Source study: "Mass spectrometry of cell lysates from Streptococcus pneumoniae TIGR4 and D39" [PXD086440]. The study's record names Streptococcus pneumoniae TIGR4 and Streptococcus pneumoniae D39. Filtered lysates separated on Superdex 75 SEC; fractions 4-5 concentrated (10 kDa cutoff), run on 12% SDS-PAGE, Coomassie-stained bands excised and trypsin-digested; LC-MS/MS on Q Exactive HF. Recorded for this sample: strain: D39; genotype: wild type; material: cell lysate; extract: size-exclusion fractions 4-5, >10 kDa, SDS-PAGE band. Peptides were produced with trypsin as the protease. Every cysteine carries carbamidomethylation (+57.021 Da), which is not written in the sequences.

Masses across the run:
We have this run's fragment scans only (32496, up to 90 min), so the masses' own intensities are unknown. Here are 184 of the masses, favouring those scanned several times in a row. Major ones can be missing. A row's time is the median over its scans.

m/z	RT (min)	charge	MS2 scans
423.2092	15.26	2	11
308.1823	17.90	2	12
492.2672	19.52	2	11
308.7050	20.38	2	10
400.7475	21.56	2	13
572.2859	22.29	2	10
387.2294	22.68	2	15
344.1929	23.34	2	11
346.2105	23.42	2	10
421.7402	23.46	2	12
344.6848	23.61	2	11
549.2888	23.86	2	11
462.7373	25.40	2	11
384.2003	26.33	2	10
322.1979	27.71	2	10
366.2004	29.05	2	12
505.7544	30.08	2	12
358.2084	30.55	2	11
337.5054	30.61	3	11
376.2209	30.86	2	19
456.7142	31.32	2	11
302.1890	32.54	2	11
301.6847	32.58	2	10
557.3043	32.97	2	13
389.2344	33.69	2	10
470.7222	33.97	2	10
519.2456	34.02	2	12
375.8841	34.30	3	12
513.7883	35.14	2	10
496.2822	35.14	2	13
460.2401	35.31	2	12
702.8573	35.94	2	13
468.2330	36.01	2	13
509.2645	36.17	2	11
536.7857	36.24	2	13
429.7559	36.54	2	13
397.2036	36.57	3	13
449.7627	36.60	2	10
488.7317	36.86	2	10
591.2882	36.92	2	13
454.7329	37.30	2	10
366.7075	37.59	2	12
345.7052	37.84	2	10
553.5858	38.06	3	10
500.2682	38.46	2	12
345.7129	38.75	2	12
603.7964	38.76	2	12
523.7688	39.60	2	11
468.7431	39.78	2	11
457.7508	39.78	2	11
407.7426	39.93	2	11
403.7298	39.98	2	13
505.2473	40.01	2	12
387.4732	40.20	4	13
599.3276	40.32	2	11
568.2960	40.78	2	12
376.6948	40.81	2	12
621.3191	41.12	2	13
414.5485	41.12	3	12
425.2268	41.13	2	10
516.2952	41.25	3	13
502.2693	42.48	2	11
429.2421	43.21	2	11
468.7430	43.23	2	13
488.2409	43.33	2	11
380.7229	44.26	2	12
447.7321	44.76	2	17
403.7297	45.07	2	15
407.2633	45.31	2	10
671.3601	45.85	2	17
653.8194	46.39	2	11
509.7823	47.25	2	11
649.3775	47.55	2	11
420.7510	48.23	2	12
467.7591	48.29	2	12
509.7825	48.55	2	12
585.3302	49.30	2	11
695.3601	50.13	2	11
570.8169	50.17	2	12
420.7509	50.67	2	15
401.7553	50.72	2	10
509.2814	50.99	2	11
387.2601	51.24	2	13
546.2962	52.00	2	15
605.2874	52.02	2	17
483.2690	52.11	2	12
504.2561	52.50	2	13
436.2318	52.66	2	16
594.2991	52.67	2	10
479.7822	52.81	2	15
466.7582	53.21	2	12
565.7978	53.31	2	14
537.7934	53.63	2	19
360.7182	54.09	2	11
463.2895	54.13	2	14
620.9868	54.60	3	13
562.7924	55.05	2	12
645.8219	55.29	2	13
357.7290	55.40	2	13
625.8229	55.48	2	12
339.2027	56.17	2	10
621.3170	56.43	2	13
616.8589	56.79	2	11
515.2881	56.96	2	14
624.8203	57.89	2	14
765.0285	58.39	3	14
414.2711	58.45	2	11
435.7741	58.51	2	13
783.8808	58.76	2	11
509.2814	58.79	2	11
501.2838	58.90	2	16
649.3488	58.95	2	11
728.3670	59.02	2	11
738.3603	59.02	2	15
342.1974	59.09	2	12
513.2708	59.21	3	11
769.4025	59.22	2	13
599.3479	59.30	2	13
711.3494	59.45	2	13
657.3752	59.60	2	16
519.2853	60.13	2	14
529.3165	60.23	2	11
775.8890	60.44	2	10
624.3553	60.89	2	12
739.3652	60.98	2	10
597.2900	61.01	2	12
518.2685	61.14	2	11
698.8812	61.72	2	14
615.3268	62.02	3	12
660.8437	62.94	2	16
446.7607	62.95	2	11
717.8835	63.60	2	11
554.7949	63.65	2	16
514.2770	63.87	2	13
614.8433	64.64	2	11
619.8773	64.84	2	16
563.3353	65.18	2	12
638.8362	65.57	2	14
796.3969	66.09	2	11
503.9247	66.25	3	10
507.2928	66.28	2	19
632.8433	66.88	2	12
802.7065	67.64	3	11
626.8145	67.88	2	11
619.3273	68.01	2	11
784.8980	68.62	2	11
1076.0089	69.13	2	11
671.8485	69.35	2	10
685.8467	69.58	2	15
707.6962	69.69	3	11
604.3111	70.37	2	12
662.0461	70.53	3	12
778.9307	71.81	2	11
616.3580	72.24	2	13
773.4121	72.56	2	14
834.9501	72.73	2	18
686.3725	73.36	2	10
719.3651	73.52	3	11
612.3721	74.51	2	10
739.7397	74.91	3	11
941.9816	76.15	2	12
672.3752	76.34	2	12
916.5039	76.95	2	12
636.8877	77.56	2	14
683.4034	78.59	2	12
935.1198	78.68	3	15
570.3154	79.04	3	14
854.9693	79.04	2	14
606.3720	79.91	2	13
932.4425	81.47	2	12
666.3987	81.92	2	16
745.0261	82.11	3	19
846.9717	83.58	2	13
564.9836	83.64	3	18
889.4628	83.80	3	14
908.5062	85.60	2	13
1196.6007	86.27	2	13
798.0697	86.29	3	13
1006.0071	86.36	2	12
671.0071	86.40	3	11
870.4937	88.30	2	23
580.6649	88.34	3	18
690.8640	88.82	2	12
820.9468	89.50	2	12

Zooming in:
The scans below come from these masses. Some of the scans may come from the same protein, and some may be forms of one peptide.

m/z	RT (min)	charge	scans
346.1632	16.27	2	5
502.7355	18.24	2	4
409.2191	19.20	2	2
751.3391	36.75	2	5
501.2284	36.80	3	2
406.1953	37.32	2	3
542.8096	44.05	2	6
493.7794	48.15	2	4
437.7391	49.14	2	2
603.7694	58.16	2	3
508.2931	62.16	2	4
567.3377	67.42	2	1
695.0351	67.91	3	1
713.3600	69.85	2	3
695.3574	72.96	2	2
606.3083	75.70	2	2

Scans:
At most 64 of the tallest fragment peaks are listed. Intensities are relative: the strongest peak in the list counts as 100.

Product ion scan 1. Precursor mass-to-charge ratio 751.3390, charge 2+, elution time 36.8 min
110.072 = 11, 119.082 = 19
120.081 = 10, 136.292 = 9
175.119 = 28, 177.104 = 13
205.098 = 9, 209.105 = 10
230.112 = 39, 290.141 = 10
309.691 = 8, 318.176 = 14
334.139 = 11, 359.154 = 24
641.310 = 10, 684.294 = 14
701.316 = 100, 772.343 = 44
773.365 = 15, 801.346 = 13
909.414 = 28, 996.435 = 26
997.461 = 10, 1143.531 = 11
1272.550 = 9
Proposed sequence: TQEFSHAPGQEDR, 99%
Fragment assignments: imm(H) at 110.072, imm(F) at 120.081, y1 at 175.119, b2 at 230.112, y2 at 290.141, b3 at 359.154, y6-NH3 at 684.294, y6 at 701.316, y7 at 772.343, b7 at 801.346, y8 at 909.414, y9 at 996.435, y11 at 1272.550

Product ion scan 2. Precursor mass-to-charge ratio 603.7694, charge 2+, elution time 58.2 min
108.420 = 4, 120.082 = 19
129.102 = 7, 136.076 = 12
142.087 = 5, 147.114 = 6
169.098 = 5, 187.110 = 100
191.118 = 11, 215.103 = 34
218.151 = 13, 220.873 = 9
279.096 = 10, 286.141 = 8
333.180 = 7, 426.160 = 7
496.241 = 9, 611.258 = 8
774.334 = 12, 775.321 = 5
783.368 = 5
Proposed sequence: DVAFYDYDAK, 99%
Fragment assignments: imm(F) at 120.082, y1-H2O at 129.102, imm(Y) at 136.076, y1 at 147.114, a2 at 187.110, b2 at 215.103, y2 at 218.151, internal YD at 279.096, b3 at 286.141, y3 at 333.180, y4 at 496.241, y5 at 611.258, y6 at 774.334

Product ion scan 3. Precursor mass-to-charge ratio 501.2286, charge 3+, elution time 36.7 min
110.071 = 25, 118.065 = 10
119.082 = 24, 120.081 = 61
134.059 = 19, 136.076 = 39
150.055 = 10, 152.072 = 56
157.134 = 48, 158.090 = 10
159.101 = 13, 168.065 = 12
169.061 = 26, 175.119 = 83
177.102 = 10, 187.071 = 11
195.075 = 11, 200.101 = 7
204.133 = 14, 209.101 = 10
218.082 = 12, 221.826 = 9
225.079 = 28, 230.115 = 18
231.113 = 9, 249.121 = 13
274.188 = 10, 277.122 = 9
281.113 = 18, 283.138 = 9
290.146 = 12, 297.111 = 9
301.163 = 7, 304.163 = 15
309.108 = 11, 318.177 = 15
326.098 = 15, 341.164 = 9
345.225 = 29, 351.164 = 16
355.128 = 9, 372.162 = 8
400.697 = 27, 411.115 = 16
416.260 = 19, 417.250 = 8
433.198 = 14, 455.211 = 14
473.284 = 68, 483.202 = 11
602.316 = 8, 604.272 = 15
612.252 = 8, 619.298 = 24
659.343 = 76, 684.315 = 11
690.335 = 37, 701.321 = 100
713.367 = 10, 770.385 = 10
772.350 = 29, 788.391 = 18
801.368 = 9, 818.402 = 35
The same neutral mass as scan 1, in a different charge state and at about the same time. Shared peaks include scan 1's b2, y1, y2, y6 and y7.
Proposed sequence: TQEFSHAPGQEDR, 99%
Fragment assignments: imm(H) at 110.071, imm(F) at 120.081, y1-NH3 at 158.090, y1 at 175.119, b2 at 230.115, internal PGQ at 283.138, y2 at 290.146, y6++ at 351.164, y8++ at 455.211, y5 at 604.272, y6 at 701.321, y7 at 772.350

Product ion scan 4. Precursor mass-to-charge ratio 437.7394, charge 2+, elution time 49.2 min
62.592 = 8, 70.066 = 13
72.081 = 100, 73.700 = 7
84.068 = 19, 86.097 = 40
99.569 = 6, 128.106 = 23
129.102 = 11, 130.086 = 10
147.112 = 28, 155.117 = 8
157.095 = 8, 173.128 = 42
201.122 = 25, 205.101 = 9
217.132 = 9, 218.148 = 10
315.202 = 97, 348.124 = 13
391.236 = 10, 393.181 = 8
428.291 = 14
Proposed sequence: VTMDIPAK, 99%
Fragment assignments: imm(P) at 70.066, imm(V) at 72.081, imm(L/I) at 86.097, y1-H2O at 129.102, y1-NH3 at 130.086, y1 at 147.112, a2 at 173.128, b2 at 201.122, y2 at 218.148, y3 at 315.202, internal TMD at 348.124

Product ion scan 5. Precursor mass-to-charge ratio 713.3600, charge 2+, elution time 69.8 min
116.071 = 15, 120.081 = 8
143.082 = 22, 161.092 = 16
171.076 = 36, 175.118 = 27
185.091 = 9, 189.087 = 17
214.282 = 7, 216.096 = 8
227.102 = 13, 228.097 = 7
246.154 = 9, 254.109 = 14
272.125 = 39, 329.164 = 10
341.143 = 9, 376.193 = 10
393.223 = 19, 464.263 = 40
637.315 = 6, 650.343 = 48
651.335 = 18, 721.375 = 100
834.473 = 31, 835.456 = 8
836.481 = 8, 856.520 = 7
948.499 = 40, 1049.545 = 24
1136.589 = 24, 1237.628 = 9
Proposed sequence: STTSTNIAWAFAR, 99%
Fragment assignments: imm(F) at 120.081, a2 at 161.092, b2-H2O at 171.076, y1 at 175.118, b2 at 189.087, internal TN at 216.096, y2 at 246.154, b3-H2O at 272.125, y3-NH3 at 376.193, y3 at 393.223, y4 at 464.263, y5 at 650.343, y6 at 721.375, y7 at 834.473, y8 at 948.499, y9 at 1049.545, y10 at 1136.589, y11 at 1237.628

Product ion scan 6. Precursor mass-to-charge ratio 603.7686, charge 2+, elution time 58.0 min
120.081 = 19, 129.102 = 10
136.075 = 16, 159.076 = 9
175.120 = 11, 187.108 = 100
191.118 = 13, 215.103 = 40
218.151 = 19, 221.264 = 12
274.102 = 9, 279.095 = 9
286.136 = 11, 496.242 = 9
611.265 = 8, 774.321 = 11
Same precursor as scan 2 and at about the same time. The peaks in common include that scan's b2, b3, y2, y4, y5 and y6.
Proposed sequence: DVAFYDYDAK, 99%
Fragment assignments: imm(F) at 120.081, y1-H2O at 129.102, imm(Y) at 136.075, a2 at 187.108, b2 at 215.103, y2 at 218.151, internal YD at 279.095, b3 at 286.136, y4 at 496.242, y5 at 611.265, y6 at 774.321

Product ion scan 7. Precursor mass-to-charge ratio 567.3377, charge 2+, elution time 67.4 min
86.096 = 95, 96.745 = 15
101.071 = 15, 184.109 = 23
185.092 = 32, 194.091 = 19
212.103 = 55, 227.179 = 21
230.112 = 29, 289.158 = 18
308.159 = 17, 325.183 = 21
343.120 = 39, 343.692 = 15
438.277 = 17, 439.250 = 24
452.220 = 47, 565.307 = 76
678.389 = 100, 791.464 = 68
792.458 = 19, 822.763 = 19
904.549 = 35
Proposed sequence: QTIILLYGGR, 99%
Fragment assignments: imm(L/I) at 86.096, a1 at 101.071, b2-H2O at 212.103, b2 at 230.112, y3 at 289.158, b3-H2O at 325.183, b4-H2O at 438.277, b4-NH3 at 439.250, y4 at 452.220, y5 at 565.307, y6 at 678.389, y7 at 791.464, y8 at 904.549

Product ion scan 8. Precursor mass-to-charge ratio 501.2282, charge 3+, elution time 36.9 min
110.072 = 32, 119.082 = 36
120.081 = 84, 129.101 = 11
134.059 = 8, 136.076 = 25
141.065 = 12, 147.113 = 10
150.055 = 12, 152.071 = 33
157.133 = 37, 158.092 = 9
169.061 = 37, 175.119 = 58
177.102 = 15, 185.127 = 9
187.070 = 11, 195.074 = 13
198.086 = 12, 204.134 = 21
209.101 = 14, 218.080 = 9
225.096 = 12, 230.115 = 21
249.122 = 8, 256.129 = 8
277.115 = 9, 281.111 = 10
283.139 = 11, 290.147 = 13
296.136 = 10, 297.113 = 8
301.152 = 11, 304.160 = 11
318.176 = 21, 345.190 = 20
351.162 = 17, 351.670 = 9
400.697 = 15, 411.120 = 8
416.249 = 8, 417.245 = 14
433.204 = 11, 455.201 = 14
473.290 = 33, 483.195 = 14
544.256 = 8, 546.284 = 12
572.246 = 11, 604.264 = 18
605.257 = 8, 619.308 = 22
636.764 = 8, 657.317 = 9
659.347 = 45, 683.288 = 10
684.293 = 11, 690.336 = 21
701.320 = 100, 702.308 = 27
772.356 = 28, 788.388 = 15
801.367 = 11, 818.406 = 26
The same neutral mass as scan 1, in a different charge state and at about the same time. The peaks in common include that scan's b2, y1, y2, y6 and y7.
Proposed sequence: TQEFSHAPGQEDR, 99%
Fragment assignments: imm(H) at 110.072, imm(F) at 120.081, y1-NH3 at 158.092, y1 at 175.119, b2 at 230.115, internal PGQ at 283.139, y2 at 290.147, internal SHA at 296.136, y6++ at 351.162, y5 at 604.264, y6-NH3 at 684.293, y6 at 701.320, y7 at 772.356, b7 at 801.367

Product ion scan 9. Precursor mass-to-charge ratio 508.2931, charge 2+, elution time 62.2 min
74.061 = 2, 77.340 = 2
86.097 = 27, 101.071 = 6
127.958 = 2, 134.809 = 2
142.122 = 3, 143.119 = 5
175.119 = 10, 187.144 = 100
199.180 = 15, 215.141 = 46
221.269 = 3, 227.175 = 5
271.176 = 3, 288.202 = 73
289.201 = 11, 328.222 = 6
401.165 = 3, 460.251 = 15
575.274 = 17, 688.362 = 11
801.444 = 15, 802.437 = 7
Proposed sequence: TLLIDGDIR, 99%
Fragment assignments: a1 at 74.061, imm(L/I) at 86.097, y1 at 175.119, a2 at 187.144, internal LL-CO at 199.180, b2 at 215.141, internal LL at 227.175, y2-NH3 at 271.176, y2 at 288.202, b3 at 328.222, internal IDGD at 401.165, y4 at 460.251, y5 at 575.274, y6 at 688.362, y7 at 801.444

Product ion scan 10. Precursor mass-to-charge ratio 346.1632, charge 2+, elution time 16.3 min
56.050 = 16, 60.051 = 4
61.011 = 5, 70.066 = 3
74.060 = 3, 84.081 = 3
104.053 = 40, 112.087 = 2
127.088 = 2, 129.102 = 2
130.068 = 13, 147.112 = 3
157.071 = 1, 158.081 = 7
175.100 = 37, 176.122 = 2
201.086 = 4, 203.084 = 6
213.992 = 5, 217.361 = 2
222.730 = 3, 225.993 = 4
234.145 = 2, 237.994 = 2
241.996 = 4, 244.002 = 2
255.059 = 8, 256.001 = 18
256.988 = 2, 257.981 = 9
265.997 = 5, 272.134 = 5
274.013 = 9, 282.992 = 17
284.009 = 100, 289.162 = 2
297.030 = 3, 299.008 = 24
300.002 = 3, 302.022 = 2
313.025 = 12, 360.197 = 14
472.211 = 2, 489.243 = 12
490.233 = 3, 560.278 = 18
Proposed sequence: no confident match

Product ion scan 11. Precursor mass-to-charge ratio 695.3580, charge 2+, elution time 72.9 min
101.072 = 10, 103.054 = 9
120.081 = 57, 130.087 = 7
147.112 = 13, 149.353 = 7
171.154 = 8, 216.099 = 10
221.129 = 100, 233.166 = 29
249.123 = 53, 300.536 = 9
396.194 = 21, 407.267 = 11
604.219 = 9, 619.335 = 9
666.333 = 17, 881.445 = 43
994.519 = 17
Proposed sequence: TFFISQSGDFIK, 99%
Fragment assignments: imm(Q) at 101.072, imm(F) at 120.081, y1-NH3 at 130.087, y1 at 147.112, internal SQ at 216.099, a2 at 221.129, b2 at 249.123, b3 at 396.194, y3 at 407.267, y6 at 666.333, y8 at 881.445, y9 at 994.519

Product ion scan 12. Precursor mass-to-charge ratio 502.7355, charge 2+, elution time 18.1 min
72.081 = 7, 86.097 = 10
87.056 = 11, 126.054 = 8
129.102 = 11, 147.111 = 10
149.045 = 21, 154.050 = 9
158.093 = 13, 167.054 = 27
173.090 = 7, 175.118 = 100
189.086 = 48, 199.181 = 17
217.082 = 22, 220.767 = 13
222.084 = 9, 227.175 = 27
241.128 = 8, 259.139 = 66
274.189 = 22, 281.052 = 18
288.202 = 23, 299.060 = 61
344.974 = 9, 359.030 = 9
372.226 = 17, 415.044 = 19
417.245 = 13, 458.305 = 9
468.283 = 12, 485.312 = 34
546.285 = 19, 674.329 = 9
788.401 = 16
Proposed sequence: SENQEELR, 99%
Fragment assignments: imm(L/I) at 86.097, imm(N) at 87.056, y1-NH3 at 158.093, y1 at 175.118, a2 at 189.086, b2 at 217.082, y2 at 288.202, y3 at 417.245, y4 at 546.285

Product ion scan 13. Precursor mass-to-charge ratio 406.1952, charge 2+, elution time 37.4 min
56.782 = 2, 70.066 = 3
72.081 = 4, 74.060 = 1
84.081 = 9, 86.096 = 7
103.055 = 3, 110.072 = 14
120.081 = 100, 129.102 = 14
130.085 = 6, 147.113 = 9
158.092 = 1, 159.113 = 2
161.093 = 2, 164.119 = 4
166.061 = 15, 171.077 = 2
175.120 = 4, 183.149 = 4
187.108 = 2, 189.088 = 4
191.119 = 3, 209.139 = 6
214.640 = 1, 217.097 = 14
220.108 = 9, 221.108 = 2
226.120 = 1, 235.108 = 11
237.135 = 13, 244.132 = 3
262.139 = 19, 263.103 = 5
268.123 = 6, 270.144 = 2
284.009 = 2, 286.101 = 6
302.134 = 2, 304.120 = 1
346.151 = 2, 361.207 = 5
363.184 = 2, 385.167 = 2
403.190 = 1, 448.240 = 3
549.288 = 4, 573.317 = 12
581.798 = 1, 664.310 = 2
Proposed sequence: FDTSVDK, 99%
Fragment assignments: imm(V) at 72.081, imm(T) at 74.060, imm(K-NH3) at 84.081, imm(F) at 120.081, y1-H2O at 129.102, y1-NH3 at 130.085, y1 at 147.113, internal SV-CO at 159.113, internal TS-CO at 161.093, internal TS-H2O at 171.077, internal SV at 187.108, internal TS at 189.088, a2 at 235.108, y2-H2O at 244.132, y2 at 262.139, b2 at 263.103, internal SVD at 302.134, y3 at 361.207, y4 at 448.240, y5 at 549.288, y6 at 664.310

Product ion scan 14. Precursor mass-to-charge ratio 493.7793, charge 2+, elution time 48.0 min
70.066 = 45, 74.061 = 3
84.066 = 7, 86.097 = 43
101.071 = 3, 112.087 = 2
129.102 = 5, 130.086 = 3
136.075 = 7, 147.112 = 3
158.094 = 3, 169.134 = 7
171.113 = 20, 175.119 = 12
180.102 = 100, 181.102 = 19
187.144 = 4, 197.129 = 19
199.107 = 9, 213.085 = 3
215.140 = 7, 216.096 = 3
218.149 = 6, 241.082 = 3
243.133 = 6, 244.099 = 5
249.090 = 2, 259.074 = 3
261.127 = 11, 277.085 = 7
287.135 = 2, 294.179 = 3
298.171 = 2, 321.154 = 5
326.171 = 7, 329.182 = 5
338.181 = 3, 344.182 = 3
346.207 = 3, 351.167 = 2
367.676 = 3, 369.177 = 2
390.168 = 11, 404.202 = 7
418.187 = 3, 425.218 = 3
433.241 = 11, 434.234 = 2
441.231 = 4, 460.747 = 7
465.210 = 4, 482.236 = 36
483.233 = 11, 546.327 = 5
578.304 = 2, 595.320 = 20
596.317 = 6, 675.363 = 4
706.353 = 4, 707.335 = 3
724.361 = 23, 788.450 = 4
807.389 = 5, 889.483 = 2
Proposed sequence: PTLEISQAK, 99%
Fragment assignments: imm(P) at 70.066, imm(T) at 74.061, imm(L/I) at 86.097, imm(Q) at 101.071, y1-H2O at 129.102, y1-NH3 at 130.086, y1 at 147.112, a2 at 171.113, b2 at 199.107, y2 at 218.149, internal SQA at 287.135, b3-H2O at 294.179, internal TLE-H2O at 326.171, y3-NH3 at 329.182, y6++ at 338.181, internal TLE at 344.182, y3 at 346.207, y4 at 433.241, b4 at 441.231, y5 at 546.327, y6 at 675.363, y7 at 788.450, y8 at 889.483
Further peaks fit a co-eluting peptide: LM[Oxidation]EIGSYR (2+, m/z 492.75): y1 at 175.119, b2 at 261.127, b3 at 390.168, y4 at 482.236, y5 at 595.320, y6 at 724.361

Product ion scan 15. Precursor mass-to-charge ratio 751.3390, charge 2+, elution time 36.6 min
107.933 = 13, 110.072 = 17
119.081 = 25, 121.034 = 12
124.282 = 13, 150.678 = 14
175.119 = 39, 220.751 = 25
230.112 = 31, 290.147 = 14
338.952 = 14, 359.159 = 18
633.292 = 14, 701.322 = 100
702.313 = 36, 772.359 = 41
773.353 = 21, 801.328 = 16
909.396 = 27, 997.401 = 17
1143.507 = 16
The same precursor as scan 1 and at about the same time. Recurring here: scan 1's b2, b3, y1, y2, y6 and y7.
Proposed sequence: TQEFSHAPGQEDR, 99%
Fragment assignments: imm(H) at 110.072, y1 at 175.119, b2 at 230.112, y2 at 290.147, b3 at 359.159, y6 at 701.322, y7 at 772.359, y10 at 1143.507

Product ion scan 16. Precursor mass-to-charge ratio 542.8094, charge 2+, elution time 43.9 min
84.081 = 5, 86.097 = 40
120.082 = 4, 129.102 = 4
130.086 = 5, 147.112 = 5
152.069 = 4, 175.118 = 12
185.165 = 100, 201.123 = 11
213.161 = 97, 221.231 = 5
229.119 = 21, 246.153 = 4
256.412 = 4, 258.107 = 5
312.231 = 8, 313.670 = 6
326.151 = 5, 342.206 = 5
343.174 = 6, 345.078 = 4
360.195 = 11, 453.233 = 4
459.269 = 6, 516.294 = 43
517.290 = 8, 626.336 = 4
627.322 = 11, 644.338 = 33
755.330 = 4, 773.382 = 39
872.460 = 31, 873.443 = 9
Proposed sequence: VLVEQGVNAR, 99%
Fragment assignments: imm(L/I) at 86.097, y1 at 175.118, a2 at 185.165, internal VE-CO at 201.123, b2 at 213.161, internal VE at 229.119, y2 at 246.153, internal EQ at 258.107, b3 at 312.231, y3-NH3 at 343.174, y3 at 360.195, y4 at 459.269, y5 at 516.294, y6-NH3 at 627.322, y6 at 644.338, y7 at 773.382, y8 at 872.460

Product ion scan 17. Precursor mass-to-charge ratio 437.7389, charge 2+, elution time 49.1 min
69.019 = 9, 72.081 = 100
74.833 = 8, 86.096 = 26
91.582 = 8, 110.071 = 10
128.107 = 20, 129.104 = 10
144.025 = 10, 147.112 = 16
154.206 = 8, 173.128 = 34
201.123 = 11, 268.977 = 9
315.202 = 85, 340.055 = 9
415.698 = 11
Same precursor as scan 4 and at about the same time. The peaks in common include that scan's b2, y1 and y3.
Proposed sequence: VTMDIPAK, 75%
Fragment assignments: imm(V) at 72.081, imm(L/I) at 86.096, y1-H2O at 129.104, y1 at 147.112, a2 at 173.128, b2 at 201.123, y3 at 315.202

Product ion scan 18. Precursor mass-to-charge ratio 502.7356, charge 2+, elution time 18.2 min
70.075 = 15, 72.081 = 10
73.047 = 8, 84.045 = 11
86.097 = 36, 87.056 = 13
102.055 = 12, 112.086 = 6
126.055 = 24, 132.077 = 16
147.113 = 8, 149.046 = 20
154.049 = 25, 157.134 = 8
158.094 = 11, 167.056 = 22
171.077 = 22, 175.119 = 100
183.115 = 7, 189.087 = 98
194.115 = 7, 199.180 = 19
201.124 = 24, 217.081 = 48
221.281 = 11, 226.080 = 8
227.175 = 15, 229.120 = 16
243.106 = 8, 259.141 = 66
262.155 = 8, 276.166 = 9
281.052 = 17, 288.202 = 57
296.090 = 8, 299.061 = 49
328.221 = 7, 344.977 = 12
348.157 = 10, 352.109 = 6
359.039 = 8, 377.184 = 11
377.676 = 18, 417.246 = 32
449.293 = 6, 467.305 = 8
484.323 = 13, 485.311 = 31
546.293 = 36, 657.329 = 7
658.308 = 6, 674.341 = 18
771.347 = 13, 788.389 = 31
Same precursor as scan 12 and at about the same time. Shared peaks include scan 12's b2, y1, y2, y3 and y4.
Proposed sequence: SENQEELR, 99%
Fragment assignments: imm(E-H2O) at 84.045, imm(L/I) at 86.097, imm(N) at 87.056, imm(E) at 102.055, imm(R-NH3) at 112.086, y1-NH3 at 158.094, y1 at 175.119, a2 at 189.087, b2 at 217.081, internal NQ at 243.106, y2 at 288.202, y3 at 417.246, y4 at 546.293, y5-NH3 at 657.329, y5 at 674.341, y6 at 788.389

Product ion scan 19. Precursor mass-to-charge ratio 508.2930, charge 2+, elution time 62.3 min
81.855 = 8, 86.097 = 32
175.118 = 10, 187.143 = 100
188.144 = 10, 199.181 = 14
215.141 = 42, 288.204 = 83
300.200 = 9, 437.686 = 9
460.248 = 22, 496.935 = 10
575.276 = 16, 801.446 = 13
Same precursor as scan 9 and at about the same time. The peaks in common include that scan's b2, y1, y2, y4, y5 and y7.
Proposed sequence: TLLIDGDIR, 99%
Fragment assignments: imm(L/I) at 86.097, y1 at 175.118, a2 at 187.143, a2 isotope at 188.144, b2 at 215.141, y2 at 288.204, y4 at 460.248, y5 at 575.276, y7 at 801.446

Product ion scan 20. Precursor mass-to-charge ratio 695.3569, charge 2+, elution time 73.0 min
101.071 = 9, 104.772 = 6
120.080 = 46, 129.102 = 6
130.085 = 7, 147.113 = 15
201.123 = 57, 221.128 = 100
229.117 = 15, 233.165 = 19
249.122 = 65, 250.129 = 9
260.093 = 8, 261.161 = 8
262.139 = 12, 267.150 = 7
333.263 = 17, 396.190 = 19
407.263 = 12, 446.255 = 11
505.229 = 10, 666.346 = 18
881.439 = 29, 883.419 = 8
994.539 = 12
The same precursor as scan 11 and at about the same time. Shared peaks include scan 11's b2, b3, y1, y3, y6, y8 and y9.
Proposed sequence: TFFISQSGDFIK, 99%
Fragment assignments: imm(Q) at 101.071, imm(F) at 120.080, y1-H2O at 129.102, y1-NH3 at 130.085, y1 at 147.113, internal IS at 201.123, a2 at 221.128, internal FI-CO at 233.165, b2 at 249.122, internal FI at 261.161, b3 at 396.190, y3 at 407.263, y6 at 666.346, y8 at 881.439, y9 at 994.539

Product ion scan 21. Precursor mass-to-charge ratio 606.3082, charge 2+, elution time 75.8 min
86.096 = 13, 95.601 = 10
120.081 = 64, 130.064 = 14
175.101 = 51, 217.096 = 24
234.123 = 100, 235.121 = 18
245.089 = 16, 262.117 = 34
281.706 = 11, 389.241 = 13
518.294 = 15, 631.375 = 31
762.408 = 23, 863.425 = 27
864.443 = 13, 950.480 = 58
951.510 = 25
Proposed sequence: NFSTMLETLR, 90%
Fragment assignments: imm(L/I) at 86.096, imm(F) at 120.081, a2 at 234.123, b2-NH3 at 245.089, b2 at 262.117, y4 at 518.294, y5 at 631.375, y6 at 762.408, y8 at 950.480

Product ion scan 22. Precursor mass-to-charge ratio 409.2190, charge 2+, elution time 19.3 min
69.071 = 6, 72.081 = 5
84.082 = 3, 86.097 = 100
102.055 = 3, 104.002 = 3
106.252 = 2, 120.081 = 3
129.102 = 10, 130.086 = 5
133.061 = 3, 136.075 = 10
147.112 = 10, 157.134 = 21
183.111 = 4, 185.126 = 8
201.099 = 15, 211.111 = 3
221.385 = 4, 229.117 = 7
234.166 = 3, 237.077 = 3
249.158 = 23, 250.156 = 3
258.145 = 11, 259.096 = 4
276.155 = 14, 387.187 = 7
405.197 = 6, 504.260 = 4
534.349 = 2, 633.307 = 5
Proposed sequence: IAEVEEK, 98%
Fragment assignments: imm(V) at 72.081, imm(K-NH3) at 84.082, imm(L/I) at 86.097, imm(E) at 102.055, y1-H2O at 129.102, y1-NH3 at 130.086, y1 at 147.112, a2 at 157.134, b2 at 185.126, internal EV at 229.117, y2-H2O at 258.145, y2 at 276.155, y3-H2O at 387.187, y3 at 405.197, y4 at 504.260, y5 at 633.307

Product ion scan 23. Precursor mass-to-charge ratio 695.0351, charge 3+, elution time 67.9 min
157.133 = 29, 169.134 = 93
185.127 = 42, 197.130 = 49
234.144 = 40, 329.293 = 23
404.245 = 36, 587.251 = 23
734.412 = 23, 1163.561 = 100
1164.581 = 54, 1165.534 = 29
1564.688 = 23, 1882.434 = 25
Proposed sequence: LAYPVFTKPSNMGSSVGISK, 90%
Fragment assignments: a2 at 157.133, b2 at 185.127, y2 at 234.144, y4 at 404.245, y8 at 734.412, y12 at 1163.561

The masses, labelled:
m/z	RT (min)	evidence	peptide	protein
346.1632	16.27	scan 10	not assigned	-
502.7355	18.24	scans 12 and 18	SENQEELR	ddl
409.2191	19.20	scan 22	IAEVEEK	ddl
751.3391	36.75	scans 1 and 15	TQEFSHAPGQEDR	ddl
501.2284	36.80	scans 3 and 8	TQEFSHAPGQEDR	ddl
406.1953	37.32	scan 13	FDTSVDK	cps2D
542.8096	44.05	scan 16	VLVEQGVNAR	ddl
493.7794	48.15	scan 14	PTLEISQAK	cps2D
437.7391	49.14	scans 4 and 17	VTMDIPAK	ddl
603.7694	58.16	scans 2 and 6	DVAFYDYDAK	ddl
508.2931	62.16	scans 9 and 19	TLLIDGDIR	cps2D
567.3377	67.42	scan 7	QTIILLYGGR	ddl
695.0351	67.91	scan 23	LAYPVFTKPSNMGSSVGISK	ddl
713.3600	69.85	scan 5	STTSTNIAWAFAR	cps2D
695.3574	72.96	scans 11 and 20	TFFISQSGDFIK	ddl
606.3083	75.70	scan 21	NFSTMLETLR	cps2D

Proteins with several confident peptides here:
- Scans 1, 2, 3, 4, 6, 7, 8, 11, 12, 15, 16, 18, 20, 22 and 23: 9 peptides of D-alanine--D-alanine ligase (ddl, Q04J98). These scans cover residues 3-12, 39-63, 157-191, 204-213, 236-245 and 251-258 of its 347 residues. Scan 17 may belong here too.
- Scans 5, 9, 13, 14, 19 and 21: 5 peptides of Tyrosine-protein kinase CpsD (cps2D, Q9ZII6). These scans cover residues 2-10, 50-62, 67-75, 134-143 and 208-214 of its 226 residues.